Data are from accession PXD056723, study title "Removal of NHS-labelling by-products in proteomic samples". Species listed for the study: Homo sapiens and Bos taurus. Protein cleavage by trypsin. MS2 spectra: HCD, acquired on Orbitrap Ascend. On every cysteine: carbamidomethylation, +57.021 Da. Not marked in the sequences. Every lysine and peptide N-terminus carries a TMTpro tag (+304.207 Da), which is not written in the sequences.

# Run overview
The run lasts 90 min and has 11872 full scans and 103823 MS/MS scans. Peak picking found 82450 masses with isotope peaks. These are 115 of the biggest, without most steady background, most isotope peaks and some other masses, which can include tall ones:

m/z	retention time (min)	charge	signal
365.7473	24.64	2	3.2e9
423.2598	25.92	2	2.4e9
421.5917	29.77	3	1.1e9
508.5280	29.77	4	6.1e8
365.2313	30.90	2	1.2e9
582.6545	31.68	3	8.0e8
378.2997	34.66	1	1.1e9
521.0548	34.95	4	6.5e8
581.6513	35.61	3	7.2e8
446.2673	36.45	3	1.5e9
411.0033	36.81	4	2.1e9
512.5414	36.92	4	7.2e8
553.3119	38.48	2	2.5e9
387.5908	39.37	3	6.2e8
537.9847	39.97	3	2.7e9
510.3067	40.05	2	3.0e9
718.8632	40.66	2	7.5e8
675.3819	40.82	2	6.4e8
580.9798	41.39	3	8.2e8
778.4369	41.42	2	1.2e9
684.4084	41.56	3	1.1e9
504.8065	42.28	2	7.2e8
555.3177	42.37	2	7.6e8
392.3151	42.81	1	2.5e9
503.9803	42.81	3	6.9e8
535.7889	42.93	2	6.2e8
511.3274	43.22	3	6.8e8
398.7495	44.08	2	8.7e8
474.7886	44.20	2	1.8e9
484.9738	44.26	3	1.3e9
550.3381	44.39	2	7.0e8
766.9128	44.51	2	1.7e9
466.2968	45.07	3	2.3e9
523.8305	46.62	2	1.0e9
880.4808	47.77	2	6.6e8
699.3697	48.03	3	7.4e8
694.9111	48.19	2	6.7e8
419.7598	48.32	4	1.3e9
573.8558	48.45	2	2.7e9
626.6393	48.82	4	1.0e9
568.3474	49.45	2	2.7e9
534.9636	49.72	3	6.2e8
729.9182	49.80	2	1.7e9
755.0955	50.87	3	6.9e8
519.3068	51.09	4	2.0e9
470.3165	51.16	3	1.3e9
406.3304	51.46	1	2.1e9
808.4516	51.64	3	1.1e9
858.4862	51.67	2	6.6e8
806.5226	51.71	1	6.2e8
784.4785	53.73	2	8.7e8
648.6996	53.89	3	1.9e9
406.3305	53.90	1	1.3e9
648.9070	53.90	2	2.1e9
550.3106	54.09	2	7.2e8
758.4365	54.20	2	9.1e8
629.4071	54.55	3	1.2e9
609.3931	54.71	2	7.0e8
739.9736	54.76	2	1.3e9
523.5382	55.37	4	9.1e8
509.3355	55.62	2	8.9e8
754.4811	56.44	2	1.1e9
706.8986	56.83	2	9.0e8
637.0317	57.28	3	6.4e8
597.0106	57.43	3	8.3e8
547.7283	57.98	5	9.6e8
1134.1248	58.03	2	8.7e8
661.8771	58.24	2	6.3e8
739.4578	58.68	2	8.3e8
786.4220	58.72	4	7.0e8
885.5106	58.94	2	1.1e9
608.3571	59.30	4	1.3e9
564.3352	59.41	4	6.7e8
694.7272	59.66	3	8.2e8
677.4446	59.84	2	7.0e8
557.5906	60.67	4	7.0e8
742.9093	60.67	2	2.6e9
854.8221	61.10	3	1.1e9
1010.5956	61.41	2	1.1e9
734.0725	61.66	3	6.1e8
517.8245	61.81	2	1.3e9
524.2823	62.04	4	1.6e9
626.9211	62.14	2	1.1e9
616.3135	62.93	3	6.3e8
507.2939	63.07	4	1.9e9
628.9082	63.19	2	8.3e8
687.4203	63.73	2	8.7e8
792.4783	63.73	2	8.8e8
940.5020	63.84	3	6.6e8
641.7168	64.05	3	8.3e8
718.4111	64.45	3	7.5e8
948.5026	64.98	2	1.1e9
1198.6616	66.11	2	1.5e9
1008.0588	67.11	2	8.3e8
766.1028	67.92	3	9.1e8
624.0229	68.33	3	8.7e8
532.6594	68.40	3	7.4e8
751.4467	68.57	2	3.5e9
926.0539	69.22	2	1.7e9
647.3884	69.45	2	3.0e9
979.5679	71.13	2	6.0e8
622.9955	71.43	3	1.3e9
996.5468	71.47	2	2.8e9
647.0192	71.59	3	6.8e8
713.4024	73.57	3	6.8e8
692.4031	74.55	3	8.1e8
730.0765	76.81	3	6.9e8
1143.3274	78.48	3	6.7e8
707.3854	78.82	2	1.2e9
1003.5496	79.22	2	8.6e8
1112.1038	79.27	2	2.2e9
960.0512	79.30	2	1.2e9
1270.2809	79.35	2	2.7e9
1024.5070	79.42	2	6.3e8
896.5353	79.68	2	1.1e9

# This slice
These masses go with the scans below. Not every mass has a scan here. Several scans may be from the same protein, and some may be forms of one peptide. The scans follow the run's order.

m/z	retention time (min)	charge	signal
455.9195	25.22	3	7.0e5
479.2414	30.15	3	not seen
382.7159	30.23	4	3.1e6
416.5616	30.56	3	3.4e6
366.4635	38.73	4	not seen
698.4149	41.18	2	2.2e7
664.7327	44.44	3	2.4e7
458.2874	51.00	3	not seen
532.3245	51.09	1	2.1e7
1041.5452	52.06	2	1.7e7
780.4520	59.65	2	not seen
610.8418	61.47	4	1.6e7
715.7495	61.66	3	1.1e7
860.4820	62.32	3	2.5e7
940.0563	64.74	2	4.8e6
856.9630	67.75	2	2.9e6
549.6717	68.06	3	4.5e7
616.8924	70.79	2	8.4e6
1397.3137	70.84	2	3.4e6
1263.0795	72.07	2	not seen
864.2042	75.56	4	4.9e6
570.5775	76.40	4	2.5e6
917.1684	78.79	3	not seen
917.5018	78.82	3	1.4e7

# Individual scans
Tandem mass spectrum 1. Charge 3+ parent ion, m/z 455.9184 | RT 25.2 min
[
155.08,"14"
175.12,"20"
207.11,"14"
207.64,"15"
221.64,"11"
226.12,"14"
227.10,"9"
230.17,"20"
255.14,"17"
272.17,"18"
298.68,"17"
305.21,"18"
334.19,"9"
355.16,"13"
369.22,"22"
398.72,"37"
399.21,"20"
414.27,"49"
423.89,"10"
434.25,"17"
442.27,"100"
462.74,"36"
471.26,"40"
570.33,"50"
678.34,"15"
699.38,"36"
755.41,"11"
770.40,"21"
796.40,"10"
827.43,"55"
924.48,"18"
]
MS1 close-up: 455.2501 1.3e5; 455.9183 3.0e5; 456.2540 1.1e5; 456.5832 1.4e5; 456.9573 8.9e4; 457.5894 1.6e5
Annotation:
* 175.12 = y(1)
* 272.17 = y(2)
* 471.26 = y(4)
* 570.33 = y(5)
* 699.38 = y(6)
* 770.40 = y(7)
* 827.43 = y(8)
* 924.48 = y(9)
* 462.74 = y(9)^2
* 442.27 = b(1)
* 221.64 = b(1)^2
* 298.68 = b(3)^2
* 398.72 = b(5)^2
* 255.14 = y(2)-NH3
* 414.27 = a(1)
* 155.08 = int(PG)
* 226.12 = int(QP)
* 305.21 = tag ion
Candidate: HPGAEVAQPR
Posterior probability: 99%
Other candidates: nothing close
From: Zinc finger FYVE domain-containing protein 9 (ZFYVE9, O95405)

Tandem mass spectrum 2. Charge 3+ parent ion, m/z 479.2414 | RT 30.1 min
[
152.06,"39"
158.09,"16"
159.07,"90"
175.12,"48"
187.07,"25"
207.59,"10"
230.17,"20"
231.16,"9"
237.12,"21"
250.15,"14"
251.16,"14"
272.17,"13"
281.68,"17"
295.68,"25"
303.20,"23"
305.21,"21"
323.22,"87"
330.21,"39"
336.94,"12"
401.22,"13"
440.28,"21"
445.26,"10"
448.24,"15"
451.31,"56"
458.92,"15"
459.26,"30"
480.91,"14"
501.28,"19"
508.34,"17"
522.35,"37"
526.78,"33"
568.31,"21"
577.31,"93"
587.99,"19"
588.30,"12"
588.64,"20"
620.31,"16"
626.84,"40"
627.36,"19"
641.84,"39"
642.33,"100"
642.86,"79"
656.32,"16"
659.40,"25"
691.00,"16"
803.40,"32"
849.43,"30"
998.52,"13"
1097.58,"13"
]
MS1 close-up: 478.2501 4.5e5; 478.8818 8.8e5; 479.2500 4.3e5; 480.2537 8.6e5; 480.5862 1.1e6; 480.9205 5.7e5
Annotation: no assignments
Candidate: none found

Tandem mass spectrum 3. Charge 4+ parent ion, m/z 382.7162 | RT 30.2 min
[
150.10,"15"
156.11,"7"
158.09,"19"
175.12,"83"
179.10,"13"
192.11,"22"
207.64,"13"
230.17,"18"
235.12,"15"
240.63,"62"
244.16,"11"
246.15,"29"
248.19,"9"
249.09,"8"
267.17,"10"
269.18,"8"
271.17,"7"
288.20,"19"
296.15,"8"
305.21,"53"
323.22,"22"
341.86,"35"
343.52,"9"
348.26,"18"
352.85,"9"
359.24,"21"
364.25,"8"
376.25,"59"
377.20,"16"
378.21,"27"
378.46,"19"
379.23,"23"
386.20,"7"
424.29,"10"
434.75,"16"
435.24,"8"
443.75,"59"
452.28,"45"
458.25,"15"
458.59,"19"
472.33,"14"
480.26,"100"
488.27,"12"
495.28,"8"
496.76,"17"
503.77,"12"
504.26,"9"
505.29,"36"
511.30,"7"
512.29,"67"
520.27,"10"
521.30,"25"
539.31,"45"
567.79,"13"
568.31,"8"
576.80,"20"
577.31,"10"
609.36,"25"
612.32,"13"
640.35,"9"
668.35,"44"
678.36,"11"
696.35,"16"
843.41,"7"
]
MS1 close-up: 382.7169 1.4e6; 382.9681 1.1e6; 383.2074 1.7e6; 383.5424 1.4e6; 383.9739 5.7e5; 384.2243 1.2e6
Annotation:
* 175.12 = y(1)
* 288.20 = y(2)
* 359.24 = y(3)
* 472.33 = y(4)
* 379.23 = y(6)^2
* 443.75 = y(7)^2
* 512.29 = y(8)^2
* 341.86 = y(8)^3
* 576.80 = y(9)^2
* 376.25 = b(1)
* 505.29 = b(2)
* 386.20 = b(4)^2
* 352.85 = b(6)^3
* 158.09 = y(1)-NH3
* 434.75 = y(7)-H2O^2
* 435.24 = y(7)-NH3^2
* 503.77 = y(8)-NH3^2
* 377.20 = b(4)-H2O^2
* 520.27 = b(6)-NH3^2
* 612.32 = b(8)-NH3^2
* 348.26 = a(1)
* 378.21 = precursor-H2O^4
* 378.46 = precursor-NH3^4
* 305.21 = tag ion
Candidate: AEHERELALR
Posterior probability: 99%
Other candidates: nothing close
From: Spectrin beta chain, non-erythrocytic 1 (SPTBN1, Q01082) (or a close relative)

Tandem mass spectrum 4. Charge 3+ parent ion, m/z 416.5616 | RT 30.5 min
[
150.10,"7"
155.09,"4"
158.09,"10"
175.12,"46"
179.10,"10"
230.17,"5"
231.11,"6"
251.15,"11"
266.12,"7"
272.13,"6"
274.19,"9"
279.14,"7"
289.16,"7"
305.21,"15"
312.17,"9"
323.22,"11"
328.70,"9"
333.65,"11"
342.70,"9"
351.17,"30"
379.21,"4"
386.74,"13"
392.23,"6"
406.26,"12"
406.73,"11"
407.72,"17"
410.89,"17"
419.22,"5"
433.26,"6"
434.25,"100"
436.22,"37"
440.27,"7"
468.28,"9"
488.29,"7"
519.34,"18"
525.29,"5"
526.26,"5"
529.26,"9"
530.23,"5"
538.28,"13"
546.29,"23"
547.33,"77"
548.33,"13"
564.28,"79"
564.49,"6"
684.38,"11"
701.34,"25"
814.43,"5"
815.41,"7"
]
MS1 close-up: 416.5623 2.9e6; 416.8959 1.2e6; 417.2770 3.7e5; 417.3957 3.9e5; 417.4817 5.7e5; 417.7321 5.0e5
Annotation:
* 175.12 = y(1)
* 289.16 = y(2)
* 436.22 = y(3)
* 564.28 = y(4)
* 701.34 = y(5)
* 351.17 = y(5)^2
* 814.43 = y(6)
* 407.72 = y(6)^2
* 434.25 = b(1)
* 547.33 = b(2)
* 684.38 = b(3)
* 342.70 = b(3)^2
* 406.73 = b(4)^2
* 158.09 = y(1)-NH3
* 272.13 = y(2)-NH3
* 406.26 = a(1)
* 519.34 = a(2)
* 410.89 = precursor-NH3^3
* 251.15 = int(IH)
* 266.12 = int(HQ)
* 305.21 = tag ion
Candidate: EIHQFNR
Posterior probability: 99%
Other candidates: nothing close
From: Spectrin beta chain, non-erythrocytic 1 (SPTBN1, Q01082)

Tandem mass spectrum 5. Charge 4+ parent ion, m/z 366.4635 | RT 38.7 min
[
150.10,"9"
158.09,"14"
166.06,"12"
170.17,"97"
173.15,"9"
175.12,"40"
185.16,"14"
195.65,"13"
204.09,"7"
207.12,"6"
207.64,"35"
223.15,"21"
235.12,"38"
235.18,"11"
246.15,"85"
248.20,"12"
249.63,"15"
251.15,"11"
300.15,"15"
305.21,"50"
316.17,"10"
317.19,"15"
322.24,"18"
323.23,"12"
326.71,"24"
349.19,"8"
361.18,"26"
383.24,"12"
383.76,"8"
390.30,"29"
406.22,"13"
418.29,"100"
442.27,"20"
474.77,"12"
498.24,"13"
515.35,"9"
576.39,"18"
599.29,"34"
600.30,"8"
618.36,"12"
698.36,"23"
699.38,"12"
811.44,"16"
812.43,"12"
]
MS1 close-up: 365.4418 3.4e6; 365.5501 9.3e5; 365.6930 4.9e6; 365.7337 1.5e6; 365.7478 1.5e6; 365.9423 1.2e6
Annotation:
* 175.12 = y(1)
* 246.15 = y(2)
* 361.18 = y(3)
* 498.24 = y(4)
* 249.63 = y(4)^2
* 599.29 = y(5)
* 300.15 = y(5)^2
* 698.36 = y(6)
* 811.44 = y(7)
* 349.19 = y(9)^3
* 418.29 = b(1)
* 515.35 = b(2)
* 326.71 = b(3)^2
* 158.09 = y(1)-NH3
* 390.30 = a(1)
* 223.15 = int(HL-CO)
* 251.15 = int(HL)
* 305.21 = tag ion
Candidate: IPHLVTHDAR
Posterior probability: 99%
Other candidates: nothing close
From: Small ribosomal subunit protein eS4, X isoform (RPS4X, P62701) (or a close relative)

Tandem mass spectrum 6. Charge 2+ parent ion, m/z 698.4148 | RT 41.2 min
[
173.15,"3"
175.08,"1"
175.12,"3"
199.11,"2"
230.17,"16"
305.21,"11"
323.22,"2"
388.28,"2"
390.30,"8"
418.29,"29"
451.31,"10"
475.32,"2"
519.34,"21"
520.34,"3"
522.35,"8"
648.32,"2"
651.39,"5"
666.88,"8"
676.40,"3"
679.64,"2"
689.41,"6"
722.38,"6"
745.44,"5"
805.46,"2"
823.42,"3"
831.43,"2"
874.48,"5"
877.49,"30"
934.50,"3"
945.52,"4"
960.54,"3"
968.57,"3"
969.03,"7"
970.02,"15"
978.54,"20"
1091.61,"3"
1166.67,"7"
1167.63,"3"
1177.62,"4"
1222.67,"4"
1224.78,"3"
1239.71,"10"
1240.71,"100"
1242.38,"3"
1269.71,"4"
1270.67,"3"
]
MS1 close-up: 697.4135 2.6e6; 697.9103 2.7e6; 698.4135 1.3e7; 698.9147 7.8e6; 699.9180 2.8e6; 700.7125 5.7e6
Annotation:
* 451.31 = y(1)
* 522.35 = y(2)
* 651.39 = y(3)
* 877.49 = y(5)
* 978.54 = y(6)
* 418.29 = b(1)
* 519.34 = b(2)
* 745.44 = b(4)
* 874.48 = b(5)
* 945.52 = b(6)
* 960.54 = y(6)-H2O
* 390.30 = a(1)
* 689.41 = precursor-H2O^2
* 305.21 = tag ion
Candidate: ITPEEAK
Posterior probability: 99%
Other candidates: nothing close
From: Small ribosomal subunit protein eS4, X isoform (RPS4X, P62701)

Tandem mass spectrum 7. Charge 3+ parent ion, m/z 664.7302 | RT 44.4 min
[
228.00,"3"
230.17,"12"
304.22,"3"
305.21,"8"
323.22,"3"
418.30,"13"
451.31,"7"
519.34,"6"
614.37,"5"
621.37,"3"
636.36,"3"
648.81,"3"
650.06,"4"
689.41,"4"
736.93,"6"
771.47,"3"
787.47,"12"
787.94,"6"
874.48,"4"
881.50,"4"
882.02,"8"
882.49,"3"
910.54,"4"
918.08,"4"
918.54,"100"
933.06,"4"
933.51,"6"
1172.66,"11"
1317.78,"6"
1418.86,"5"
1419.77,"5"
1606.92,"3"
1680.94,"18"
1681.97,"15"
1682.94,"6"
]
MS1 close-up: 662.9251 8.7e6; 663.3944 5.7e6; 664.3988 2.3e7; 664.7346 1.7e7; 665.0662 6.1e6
Annotation:
* 451.31 = y(1)
* 614.37 = y(2)
* 736.93 = y(7)^2
* 787.47 = y(8)^2
* 418.30 = b(1)
* 519.34 = b(2)
* 874.48 = b(5)
* 689.41 = b(7)^2
Candidate: ITPEEAKYK at M+1
Posterior probability: 99%
Other candidates: nothing close
From: Small ribosomal subunit protein eS4, X isoform (RPS4X, P62701)

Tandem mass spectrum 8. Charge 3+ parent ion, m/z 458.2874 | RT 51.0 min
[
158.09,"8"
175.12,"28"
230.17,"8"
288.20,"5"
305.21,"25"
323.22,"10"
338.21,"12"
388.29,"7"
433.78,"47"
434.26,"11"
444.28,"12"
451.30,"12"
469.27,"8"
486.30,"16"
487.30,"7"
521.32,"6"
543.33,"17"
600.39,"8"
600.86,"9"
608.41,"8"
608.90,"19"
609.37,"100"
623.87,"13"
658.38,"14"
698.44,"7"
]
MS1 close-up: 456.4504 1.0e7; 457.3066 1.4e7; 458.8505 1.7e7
Annotation:
* 175.12 = y(1)
* 288.20 = y(2)
* 486.30 = y(4)
* 698.44 = y(6)
* 338.21 = b(3)^2
* 444.28 = b(5)^2
* 543.33 = b(7)^2
* 158.09 = y(1)-NH3
* 469.27 = y(4)-NH3
* 658.38 = b(3)-NH3
* 305.21 = tag ion
Candidate: VRDIVPTLR
Posterior probability: 98%
Other candidates: nothing close
From: 2-hydroxyacyl-CoA lyase 2 (ILVBL, A1L0T0)

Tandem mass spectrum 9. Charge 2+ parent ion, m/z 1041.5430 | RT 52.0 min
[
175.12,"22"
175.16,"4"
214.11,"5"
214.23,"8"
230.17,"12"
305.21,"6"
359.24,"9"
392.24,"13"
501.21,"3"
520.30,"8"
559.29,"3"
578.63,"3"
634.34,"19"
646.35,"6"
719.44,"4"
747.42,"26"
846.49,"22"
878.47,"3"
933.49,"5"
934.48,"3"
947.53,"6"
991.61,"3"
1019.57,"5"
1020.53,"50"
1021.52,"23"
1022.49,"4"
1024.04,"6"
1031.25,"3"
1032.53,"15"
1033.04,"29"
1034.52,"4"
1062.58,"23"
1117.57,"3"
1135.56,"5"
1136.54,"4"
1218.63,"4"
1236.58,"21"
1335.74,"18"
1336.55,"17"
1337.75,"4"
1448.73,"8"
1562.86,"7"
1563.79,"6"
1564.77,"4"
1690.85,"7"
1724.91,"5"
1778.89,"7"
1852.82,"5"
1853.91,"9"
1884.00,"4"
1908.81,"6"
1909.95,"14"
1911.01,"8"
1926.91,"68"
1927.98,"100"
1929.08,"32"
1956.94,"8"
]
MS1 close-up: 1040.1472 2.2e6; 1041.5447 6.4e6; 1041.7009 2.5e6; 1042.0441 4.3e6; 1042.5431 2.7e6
Annotation:
* 175.12 = y(1)
* 359.24 = y(3)
* 646.35 = y(6)
* 933.49 = y(9)
* 1020.53 = y(10)
* 1135.56 = y(11)
* 1236.58 = y(12)
* 1448.73 = y(14)
* 1690.85 = y(16)
* 392.24 = b(1)
* 520.30 = b(2)
* 634.34 = b(3)
* 747.42 = b(4)
* 846.49 = b(5)
* 947.53 = b(6)
* 1062.58 = b(7)
* 1218.63 = b(9)-H2O
* 1032.53 = precursor-H2O^2
* 1033.04 = precursor-NH3^2
* 305.21 = tag ion
Candidate: SQNIVTDSSSLSAEAIR
Posterior probability: 99%
Other candidates: nothing close
From: Spectrin beta chain, non-erythrocytic 1 (SPTBN1, Q01082)

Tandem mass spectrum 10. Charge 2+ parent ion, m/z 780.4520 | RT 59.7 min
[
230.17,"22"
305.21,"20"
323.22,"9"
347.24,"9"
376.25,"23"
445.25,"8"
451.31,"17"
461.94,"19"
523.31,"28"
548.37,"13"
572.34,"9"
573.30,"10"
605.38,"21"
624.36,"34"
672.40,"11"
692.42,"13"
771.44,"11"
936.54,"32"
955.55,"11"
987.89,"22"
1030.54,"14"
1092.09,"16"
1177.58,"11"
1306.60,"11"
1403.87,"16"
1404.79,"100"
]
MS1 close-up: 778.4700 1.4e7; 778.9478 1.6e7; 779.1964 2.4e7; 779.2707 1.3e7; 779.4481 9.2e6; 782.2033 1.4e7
Annotation:
* 451.31 = y(1)
* 548.37 = y(2)
* 605.38 = y(3)
* 692.42 = y(4)
* 936.54 = y(6)
* 376.25 = b(1)
* 523.31 = b(2)
* 624.36 = b(3)
* 771.44 = precursor-H2O^2
* 305.21 = tag ion
Candidate: AFTPFSGPK
Posterior probability: 99%
Other candidates: nothing close
From: Xaa-Pro dipeptidase (PEPD, P12955)

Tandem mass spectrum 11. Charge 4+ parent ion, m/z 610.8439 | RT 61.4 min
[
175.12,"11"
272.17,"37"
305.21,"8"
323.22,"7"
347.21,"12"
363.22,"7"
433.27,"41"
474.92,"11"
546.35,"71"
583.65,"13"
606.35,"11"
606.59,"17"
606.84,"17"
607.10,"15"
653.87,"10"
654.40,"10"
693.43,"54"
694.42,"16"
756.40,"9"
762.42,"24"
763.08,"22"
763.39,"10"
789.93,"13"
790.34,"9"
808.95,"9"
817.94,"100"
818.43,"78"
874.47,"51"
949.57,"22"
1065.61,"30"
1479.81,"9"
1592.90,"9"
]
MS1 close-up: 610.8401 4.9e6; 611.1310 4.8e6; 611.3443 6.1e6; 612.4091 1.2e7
Annotation:
* 175.12 = y(1)
* 653.87 = y(7)^2
* 817.94 = y(11)^2
* 874.47 = y(12)^2
* 433.27 = b(1)
* 546.35 = b(2)
* 693.43 = b(3)
* 808.95 = y(11)-H2O^2
* 606.35 = precursor-H2O^4
* 606.59 = precursor-NH3^4
* 606.84 = precursor-NH3^4 iso1
Candidate: QIFLGGVDKHTQFWR
Posterior probability: 90%
Other candidates: nothing close
From: ADP/ATP translocase 3 (SLC25A6, P12236)

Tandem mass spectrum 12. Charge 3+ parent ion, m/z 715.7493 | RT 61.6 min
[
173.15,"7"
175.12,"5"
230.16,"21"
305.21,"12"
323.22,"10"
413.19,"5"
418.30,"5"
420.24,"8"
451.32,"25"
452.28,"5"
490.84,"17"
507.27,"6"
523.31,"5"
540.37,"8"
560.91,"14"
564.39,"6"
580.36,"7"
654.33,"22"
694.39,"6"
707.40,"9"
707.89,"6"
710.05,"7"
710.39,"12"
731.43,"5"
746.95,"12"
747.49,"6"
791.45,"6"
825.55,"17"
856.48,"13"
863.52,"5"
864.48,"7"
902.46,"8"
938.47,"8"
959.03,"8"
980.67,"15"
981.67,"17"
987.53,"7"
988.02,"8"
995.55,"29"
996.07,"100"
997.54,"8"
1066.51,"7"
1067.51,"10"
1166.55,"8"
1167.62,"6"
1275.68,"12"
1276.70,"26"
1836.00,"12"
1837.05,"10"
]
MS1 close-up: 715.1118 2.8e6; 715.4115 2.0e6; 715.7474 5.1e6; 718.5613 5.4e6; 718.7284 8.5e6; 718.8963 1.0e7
Annotation:
* 451.32 = y(1)
* 980.67 = y(3)
* 490.84 = y(3)^2
* 540.37 = y(4)^2
* 420.24 = b(1)
* 507.27 = b(2)
* 654.33 = b(3)
* 1066.51 = b(6)
* 305.21 = tag ion
* 981.67 = y(3) iso1
Candidate: DSFPWEVPKK
Posterior probability: 99%
Other candidates: nothing close
From: S-adenosylmethionine synthase isoform type-2 (MAT2A, P31153)

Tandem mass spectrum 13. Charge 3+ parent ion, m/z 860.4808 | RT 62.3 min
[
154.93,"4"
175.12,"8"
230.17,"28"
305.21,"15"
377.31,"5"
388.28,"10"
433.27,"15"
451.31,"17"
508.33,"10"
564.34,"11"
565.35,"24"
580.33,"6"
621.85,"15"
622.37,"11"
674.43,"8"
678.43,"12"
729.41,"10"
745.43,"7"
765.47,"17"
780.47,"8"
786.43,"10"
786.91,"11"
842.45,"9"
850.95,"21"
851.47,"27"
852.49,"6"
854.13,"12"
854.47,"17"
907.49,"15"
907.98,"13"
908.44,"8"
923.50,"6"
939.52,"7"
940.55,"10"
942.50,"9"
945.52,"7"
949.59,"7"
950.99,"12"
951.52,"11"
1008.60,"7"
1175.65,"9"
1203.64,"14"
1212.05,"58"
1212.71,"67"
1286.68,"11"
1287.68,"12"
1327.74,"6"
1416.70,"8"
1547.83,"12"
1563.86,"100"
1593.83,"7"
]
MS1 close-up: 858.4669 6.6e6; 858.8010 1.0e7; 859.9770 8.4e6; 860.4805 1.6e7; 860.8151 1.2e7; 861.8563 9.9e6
Annotation:
* 451.31 = y(1)
* 565.35 = y(2)
* 678.43 = y(3)
* 765.47 = y(4)
* 564.34 = b(4)^2
* 621.85 = b(5)^2
* 786.43 = b(8)^2
* 850.95 = b(9)^2
* 907.49 = b(10)^2
* 950.99 = b(11)^2
* 842.45 = b(9)-NH3^2
* 942.50 = b(11)-NH3^2
* 854.47 = precursor-NH3^3
* 305.21 = tag ion
Candidate: FKNEDLTDELSLNK at M+1
Posterior probability: 99%
Other candidates: nothing close
From: Dual specificity protein kinase TTK (TTK, P33981)

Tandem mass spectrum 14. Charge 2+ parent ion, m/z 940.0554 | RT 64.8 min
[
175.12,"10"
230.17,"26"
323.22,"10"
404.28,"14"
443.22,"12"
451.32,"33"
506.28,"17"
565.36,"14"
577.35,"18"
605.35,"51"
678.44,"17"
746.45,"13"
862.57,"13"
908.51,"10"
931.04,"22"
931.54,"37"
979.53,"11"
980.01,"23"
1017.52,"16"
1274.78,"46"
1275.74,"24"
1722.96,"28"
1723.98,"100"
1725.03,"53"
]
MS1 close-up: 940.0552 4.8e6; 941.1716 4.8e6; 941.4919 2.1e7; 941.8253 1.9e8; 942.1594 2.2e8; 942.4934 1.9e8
Annotation:
* 451.32 = y(1)
* 565.36 = y(2)
* 678.44 = y(3)
* 862.57 = y(5)
* 1274.78 = y(9)
* 605.35 = b(3)
* 577.35 = a(3)
* 931.04 = precursor-H2O^2
* 931.54 = precursor-NH3^2
Candidate: NSVPLSDALLNK
Posterior probability: 90%
Other candidates: nothing close
From: Dual specificity protein kinase TTK (TTK, P33981)

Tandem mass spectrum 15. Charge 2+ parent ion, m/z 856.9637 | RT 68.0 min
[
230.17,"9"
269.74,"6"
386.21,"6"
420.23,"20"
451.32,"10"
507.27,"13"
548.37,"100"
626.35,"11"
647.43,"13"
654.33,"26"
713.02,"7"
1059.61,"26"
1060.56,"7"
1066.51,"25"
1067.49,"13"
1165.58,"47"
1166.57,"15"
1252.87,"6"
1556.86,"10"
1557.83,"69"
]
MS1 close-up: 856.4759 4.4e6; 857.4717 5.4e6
Against scan 12, this peptide measures about 432.31 Da lighter. The peaks in common include that scan's b(1), b(2), b(3), b(6) and y(1).
Annotation:
* 451.32 = y(1)
* 548.37 = y(2)
* 647.43 = y(3)
* 1059.61 = y(6)
* 420.23 = b(1)
* 507.27 = b(2)
* 654.33 = b(3)
* 1066.51 = b(6)
* 1165.58 = b(7)
* 626.35 = a(3)
Candidate: DSFPWEVPK
Posterior probability: 90%
Other candidates: nothing close
From: S-adenosylmethionine synthase isoform type-2 (MAT2A, P31153)

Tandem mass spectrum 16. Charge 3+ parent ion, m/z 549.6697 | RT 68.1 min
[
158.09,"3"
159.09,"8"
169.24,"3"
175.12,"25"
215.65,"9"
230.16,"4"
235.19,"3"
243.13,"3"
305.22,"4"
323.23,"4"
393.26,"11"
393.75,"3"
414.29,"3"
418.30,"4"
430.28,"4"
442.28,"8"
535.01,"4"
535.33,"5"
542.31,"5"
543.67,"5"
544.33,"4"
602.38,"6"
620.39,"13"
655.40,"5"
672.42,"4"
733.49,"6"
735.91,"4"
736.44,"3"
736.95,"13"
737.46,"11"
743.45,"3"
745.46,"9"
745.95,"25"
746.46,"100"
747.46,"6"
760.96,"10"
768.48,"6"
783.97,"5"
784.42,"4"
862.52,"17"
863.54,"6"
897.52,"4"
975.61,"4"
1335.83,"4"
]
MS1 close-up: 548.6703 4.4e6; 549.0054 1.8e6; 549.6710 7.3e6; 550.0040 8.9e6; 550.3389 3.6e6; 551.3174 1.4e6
Annotation:
* 175.12 = y(1)
* 430.28 = y(3)
* 215.65 = y(3)^2
* 672.42 = y(5)
* 393.26 = y(6)^2
* 418.30 = b(1)
* 620.39 = b(3)
* 733.49 = b(4)
* 862.52 = b(5)
* 975.61 = b(6)
* 736.95 = b(10)^2
* 158.09 = y(1)-NH3
* 542.31 = y(4)-NH3
* 768.48 = y(6)-NH3
* 897.52 = y(7)-NH3
* 602.38 = b(3)-H2O
* 543.67 = precursor-H2O^3
* 305.22 = tag ion
Candidate: LTTLELLEVRR
Posterior probability: 99%
Other candidates: nothing close
From: Spectrin beta chain, non-erythrocytic 1 (SPTBN1, Q01082)

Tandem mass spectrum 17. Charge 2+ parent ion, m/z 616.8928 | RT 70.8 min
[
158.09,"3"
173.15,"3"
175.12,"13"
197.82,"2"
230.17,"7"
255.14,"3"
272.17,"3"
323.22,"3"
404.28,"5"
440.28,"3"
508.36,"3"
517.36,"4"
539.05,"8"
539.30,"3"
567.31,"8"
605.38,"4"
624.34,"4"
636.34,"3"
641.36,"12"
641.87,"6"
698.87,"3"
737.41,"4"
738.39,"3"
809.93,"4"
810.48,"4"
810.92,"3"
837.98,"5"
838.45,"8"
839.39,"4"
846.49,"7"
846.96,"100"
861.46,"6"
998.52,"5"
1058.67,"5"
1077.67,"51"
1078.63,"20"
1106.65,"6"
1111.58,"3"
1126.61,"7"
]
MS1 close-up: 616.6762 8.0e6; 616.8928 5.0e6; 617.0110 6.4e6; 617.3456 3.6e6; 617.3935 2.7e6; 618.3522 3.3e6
Annotation: no assignments
Candidate: no peptide assigned

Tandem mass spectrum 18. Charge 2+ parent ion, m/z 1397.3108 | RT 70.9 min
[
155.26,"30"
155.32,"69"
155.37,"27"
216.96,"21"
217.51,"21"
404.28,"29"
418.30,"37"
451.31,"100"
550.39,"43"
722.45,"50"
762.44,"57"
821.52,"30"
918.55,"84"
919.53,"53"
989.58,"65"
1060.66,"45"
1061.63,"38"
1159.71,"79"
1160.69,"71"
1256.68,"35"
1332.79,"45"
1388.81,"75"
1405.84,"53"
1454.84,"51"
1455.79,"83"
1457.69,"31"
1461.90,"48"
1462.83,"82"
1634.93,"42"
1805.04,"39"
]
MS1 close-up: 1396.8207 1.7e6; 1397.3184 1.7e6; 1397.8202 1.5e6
Annotation:
* 451.31 = y(1)
* 550.39 = y(2)
* 1405.84 = y(11)
* 1462.83 = y(12)
* 1634.93 = y(14)
* 1805.04 = y(16)
* 418.30 = b(1)
* 918.55 = b(7)
* 989.58 = b(8)
* 1159.71 = b(10)
* 1388.81 = b(13)
Candidate: LSGTVGVAAVTAGPGLTN(deam)TVTAVK
Posterior probability: 45%
Other candidates: LSGTVGVAAVTAGPGLTNTVTAVK at M+1 (10%); another sequence or form (45%)
From: 2-hydroxyacyl-CoA lyase 2 (ILVBL, A1L0T0), if the peptide is right

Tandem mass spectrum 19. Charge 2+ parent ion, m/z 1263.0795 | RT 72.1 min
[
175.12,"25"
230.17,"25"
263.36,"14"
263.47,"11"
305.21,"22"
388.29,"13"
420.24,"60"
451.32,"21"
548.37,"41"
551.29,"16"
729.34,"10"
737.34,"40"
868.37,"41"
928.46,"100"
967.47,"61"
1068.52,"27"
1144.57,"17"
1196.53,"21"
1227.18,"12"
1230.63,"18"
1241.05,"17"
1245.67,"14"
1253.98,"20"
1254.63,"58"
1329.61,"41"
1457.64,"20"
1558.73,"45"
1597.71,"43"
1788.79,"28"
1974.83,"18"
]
Annotation:
* 175.12 = y(1)
* 928.46 = y(7)
* 1144.57 = y(9)
* 1329.61 = y(11)
* 729.34 = y(12)^2
* 1558.73 = y(13)
* 420.24 = b(1)
* 551.29 = b(2)
* 737.34 = b(4)
* 868.37 = b(5)
* 967.47 = b(6)
* 1068.52 = b(7)
* 1597.71 = b(12)
Candidate: DMGEMVTQGQTDAQYMFLR
Posterior probability: 99%
Other candidates: nothing close
From: Spectrin beta chain, non-erythrocytic 1 (SPTBN1, Q01082)

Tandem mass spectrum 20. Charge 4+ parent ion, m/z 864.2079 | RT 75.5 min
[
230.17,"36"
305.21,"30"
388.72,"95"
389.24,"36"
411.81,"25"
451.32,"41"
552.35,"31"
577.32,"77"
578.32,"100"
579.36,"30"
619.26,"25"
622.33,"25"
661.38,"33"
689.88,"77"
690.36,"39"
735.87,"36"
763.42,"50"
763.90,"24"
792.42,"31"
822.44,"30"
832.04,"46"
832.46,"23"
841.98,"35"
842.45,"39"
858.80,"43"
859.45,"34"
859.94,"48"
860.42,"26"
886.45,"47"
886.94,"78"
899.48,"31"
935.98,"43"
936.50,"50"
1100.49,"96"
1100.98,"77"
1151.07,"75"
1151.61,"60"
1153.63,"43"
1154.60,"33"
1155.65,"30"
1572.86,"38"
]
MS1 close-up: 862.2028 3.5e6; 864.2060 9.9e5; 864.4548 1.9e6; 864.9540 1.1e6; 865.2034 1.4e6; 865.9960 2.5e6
Annotation:
* 1155.65 = y(7)
* 578.32 = y(7)^2
* 841.98 = y(12)^2
* 899.48 = y(13)^2
* 661.38 = b(9)^2
* 689.88 = b(10)^2
* 763.42 = b(11)^2
* 886.45 = b(13)^2
* 935.98 = b(14)^2
* 859.94 = precursor-NH3^4
* 305.21 = tag ion
Candidate: VRTDITYPAGFMDVISIDKTGENFR
Posterior probability: 90%
Other candidates: nothing close
From: Small ribosomal subunit protein eS4, X isoform (RPS4X, P62701)

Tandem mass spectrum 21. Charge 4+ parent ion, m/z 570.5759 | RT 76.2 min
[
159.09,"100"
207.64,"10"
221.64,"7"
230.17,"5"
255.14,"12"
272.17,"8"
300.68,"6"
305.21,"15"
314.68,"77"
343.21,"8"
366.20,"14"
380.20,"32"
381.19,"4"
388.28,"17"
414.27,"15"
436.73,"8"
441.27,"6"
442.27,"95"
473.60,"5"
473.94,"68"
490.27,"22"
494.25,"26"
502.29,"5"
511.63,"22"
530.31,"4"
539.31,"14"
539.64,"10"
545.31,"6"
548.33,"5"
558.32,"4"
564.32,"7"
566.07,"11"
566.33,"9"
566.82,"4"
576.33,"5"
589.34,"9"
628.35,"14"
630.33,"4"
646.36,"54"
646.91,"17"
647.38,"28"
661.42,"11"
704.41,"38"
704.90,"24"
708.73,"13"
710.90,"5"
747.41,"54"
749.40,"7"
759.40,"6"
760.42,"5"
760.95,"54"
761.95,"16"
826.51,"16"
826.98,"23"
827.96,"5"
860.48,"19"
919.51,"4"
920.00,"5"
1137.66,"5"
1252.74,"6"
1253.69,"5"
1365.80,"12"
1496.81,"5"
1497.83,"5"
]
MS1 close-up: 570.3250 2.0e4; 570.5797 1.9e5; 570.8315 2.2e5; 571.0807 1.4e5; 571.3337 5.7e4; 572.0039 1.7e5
Annotation:
* 272.17 = y(2)
* 343.21 = y(3)
* 490.27 = y(4)
* 589.34 = y(5)
* 646.36 = y(6)
* 747.41 = y(7)
* 860.48 = y(8)
* 704.41 = y(10)^2
* 760.95 = y(11)^2
* 919.51 = y(13)^2
* 442.27 = b(1)
* 221.64 = b(1)^2
* 628.35 = b(2)
* 314.68 = b(2)^2
* 380.20 = b(3)^2
* 436.73 = b(4)^2
* 494.25 = b(5)^2
* 473.94 = b(6)^3
* 511.63 = b(7)^3
* 545.31 = b(8)^3
* 564.32 = b(9)^3
* 255.14 = y(2)-NH3
* 414.27 = a(1)
* 566.07 = precursor-H2O^4
* 548.33 = int(DK)
* 159.09 = Imm-W
* 305.21 = tag ion
* 566.33 = precursor-H2O^4 iso1
* 920.00 = y(13)^2 iso1
Candidate: HWMLDKLTGVFAPR
Posterior probability: 99%
Other candidates: nothing close
From: Small ribosomal subunit protein eS4, X isoform (RPS4X, P62701) (or a close relative)

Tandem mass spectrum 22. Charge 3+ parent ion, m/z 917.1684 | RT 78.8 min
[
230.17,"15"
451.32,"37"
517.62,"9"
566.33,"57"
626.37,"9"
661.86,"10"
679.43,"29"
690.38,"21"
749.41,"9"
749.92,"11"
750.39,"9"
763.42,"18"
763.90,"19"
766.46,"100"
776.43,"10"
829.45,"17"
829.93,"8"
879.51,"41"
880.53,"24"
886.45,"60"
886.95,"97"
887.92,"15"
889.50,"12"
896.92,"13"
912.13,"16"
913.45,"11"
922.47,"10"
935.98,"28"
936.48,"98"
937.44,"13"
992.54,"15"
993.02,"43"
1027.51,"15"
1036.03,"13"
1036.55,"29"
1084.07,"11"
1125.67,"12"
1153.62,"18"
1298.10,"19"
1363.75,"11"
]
Compared with scan 20, this peptide measures about 704.32 Da lighter. Shared peaks include that scan's b(11)^2, b(13)^2 and b(14)^2. Moved by the same mass: scan 20's y(7) to 451.32 (y(1) here).
Annotation:
* 451.32 = y(1)
* 679.43 = y(3)
* 766.46 = y(4)
* 763.42 = b(11)^2
* 886.45 = b(13)^2
* 935.98 = b(14)^2
* 992.54 = b(15)^2
* 1036.03 = b(16)^2
* 922.47 = y(14)-NH3^2
* 1036.55 = y(16)-NH3^2
* 1084.07 = b(17)-NH3^2
* 886.95 = b(13)^2 iso1
Candidate: VRTDITYPAGFMDVISIDK
Posterior probability: 85%
Other candidates: another sequence or form (15%)
From: Small ribosomal subunit protein eS4, X isoform (RPS4X, P62701)

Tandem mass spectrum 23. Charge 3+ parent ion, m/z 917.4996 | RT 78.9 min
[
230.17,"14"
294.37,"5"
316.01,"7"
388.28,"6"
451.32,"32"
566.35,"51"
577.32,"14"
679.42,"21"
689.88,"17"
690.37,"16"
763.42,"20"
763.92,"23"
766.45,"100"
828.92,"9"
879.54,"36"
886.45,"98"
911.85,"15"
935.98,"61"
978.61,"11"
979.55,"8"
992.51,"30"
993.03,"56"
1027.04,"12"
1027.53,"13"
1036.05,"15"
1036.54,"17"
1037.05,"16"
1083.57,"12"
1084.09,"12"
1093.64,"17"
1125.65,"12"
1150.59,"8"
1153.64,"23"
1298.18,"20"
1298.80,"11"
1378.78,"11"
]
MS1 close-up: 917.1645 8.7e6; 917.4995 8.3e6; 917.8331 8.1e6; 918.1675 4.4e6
Annotation:
* 451.32 = y(1)
* 566.35 = y(2)
* 679.42 = y(3)
* 766.45 = y(4)
* 879.54 = y(5)
* 978.61 = y(6)
* 1093.64 = y(7)
* 1153.64 = b(7)
* 577.32 = b(7)^2
* 1378.78 = b(10)
* 689.88 = b(10)^2
* 763.42 = b(11)^2
* 828.92 = b(12)^2
* 886.45 = b(13)^2
* 935.98 = b(14)^2
* 992.51 = b(15)^2
* 1036.05 = b(16)^2
* 1036.54 = y(16)-NH3^2
* 1027.04 = b(16)-H2O^2
* 1027.53 = b(16)-NH3^2
* 1083.57 = b(17)-H2O^2
* 1084.09 = b(17)-NH3^2
* 1125.65 = a(7)
* 763.92 = b(11)^2 iso1
Candidate: VRTDITYPAGFMDVISIDK at M+1
Posterior probability: 99%
Other candidates: nothing close
From: Small ribosomal subunit protein eS4, X isoform (RPS4X, P62701)

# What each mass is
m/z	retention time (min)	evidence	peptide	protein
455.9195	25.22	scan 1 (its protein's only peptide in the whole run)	HPGAEVAQPR	ZFYVE9 (rests on one peptide)
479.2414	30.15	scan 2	unassigned	-
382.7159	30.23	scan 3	AEHERELALR	SPTBN1 (or a close relative)
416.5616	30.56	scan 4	EIHQFNR	SPTBN1
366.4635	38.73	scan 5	IPHLVTHDAR	RPS4X (or a close relative)
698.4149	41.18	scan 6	ITPEEAK	RPS4X
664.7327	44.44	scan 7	ITPEEAKYK at M+1	RPS4X
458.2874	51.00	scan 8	VRDIVPTLR	ILVBL
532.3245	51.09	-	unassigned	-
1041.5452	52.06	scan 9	SQNIVTDSSSLSAEAIR	SPTBN1
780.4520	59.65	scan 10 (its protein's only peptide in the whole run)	AFTPFSGPK	PEPD (rests on one peptide)
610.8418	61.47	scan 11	QIFLGGVDKHTQFWR	SLC25A6
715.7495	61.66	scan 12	DSFPWEVPKK	MAT2A
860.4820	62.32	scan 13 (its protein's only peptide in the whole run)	FKNEDLTDELSLNK at M+1	TTK (rests on one peptide)
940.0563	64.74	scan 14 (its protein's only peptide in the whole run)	NSVPLSDALLNK	TTK (rests on one peptide)
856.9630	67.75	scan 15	DSFPWEVPK	MAT2A
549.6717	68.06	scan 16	LTTLELLEVRR	SPTBN1
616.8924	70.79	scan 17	unassigned	-
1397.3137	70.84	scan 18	LSGTVGVAAVTAGPGLTN(deam)TVTAVK (only a guess)	ILVBL, if the peptide is right
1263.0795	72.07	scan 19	DMGEMVTQGQTDAQYMFLR	SPTBN1
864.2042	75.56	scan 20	VRTDITYPAGFMDVISIDKTGENFR	RPS4X
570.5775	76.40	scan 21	HWMLDKLTGVFAPR	RPS4X (or a close relative)
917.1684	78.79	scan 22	VRTDITYPAGFMDVISIDK	RPS4X
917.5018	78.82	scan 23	VRTDITYPAGFMDVISIDK at M+1	RPS4X

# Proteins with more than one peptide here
- Scans 3, 4, 9, 16 and 19: 5 peptides of Spectrin beta chain, non-erythrocytic 1 (SPTBN1, Q01082). These scans cover residues 402-411, 1123-1141, 1486-1492, 1548-1564 and 2079-2089 of its 2364 residues. 1 of the peptides could also come from a close relative.
- Scans 5, 6, 7, 20, 21, 22 and 23: 6 peptides of Small ribosomal subunit protein eS4, X isoform (RPS4X, P62701). These scans cover residues 17-30, 76-100, 114-122 and 136-145 of its 263 residues. 2 of the peptides could also come from a close relative.
- Scans 12 and 15: 2 peptides of S-adenosylmethionine synthase isoform type-2 (MAT2A, P31153). These scans cover residues 383-392 of its 395 residues.
- Scans 13 and 14: 2 peptides of Dual specificity protein kinase TTK (TTK, P33981). These scans cover residues 27-40 and 75-86 of its 857 residues.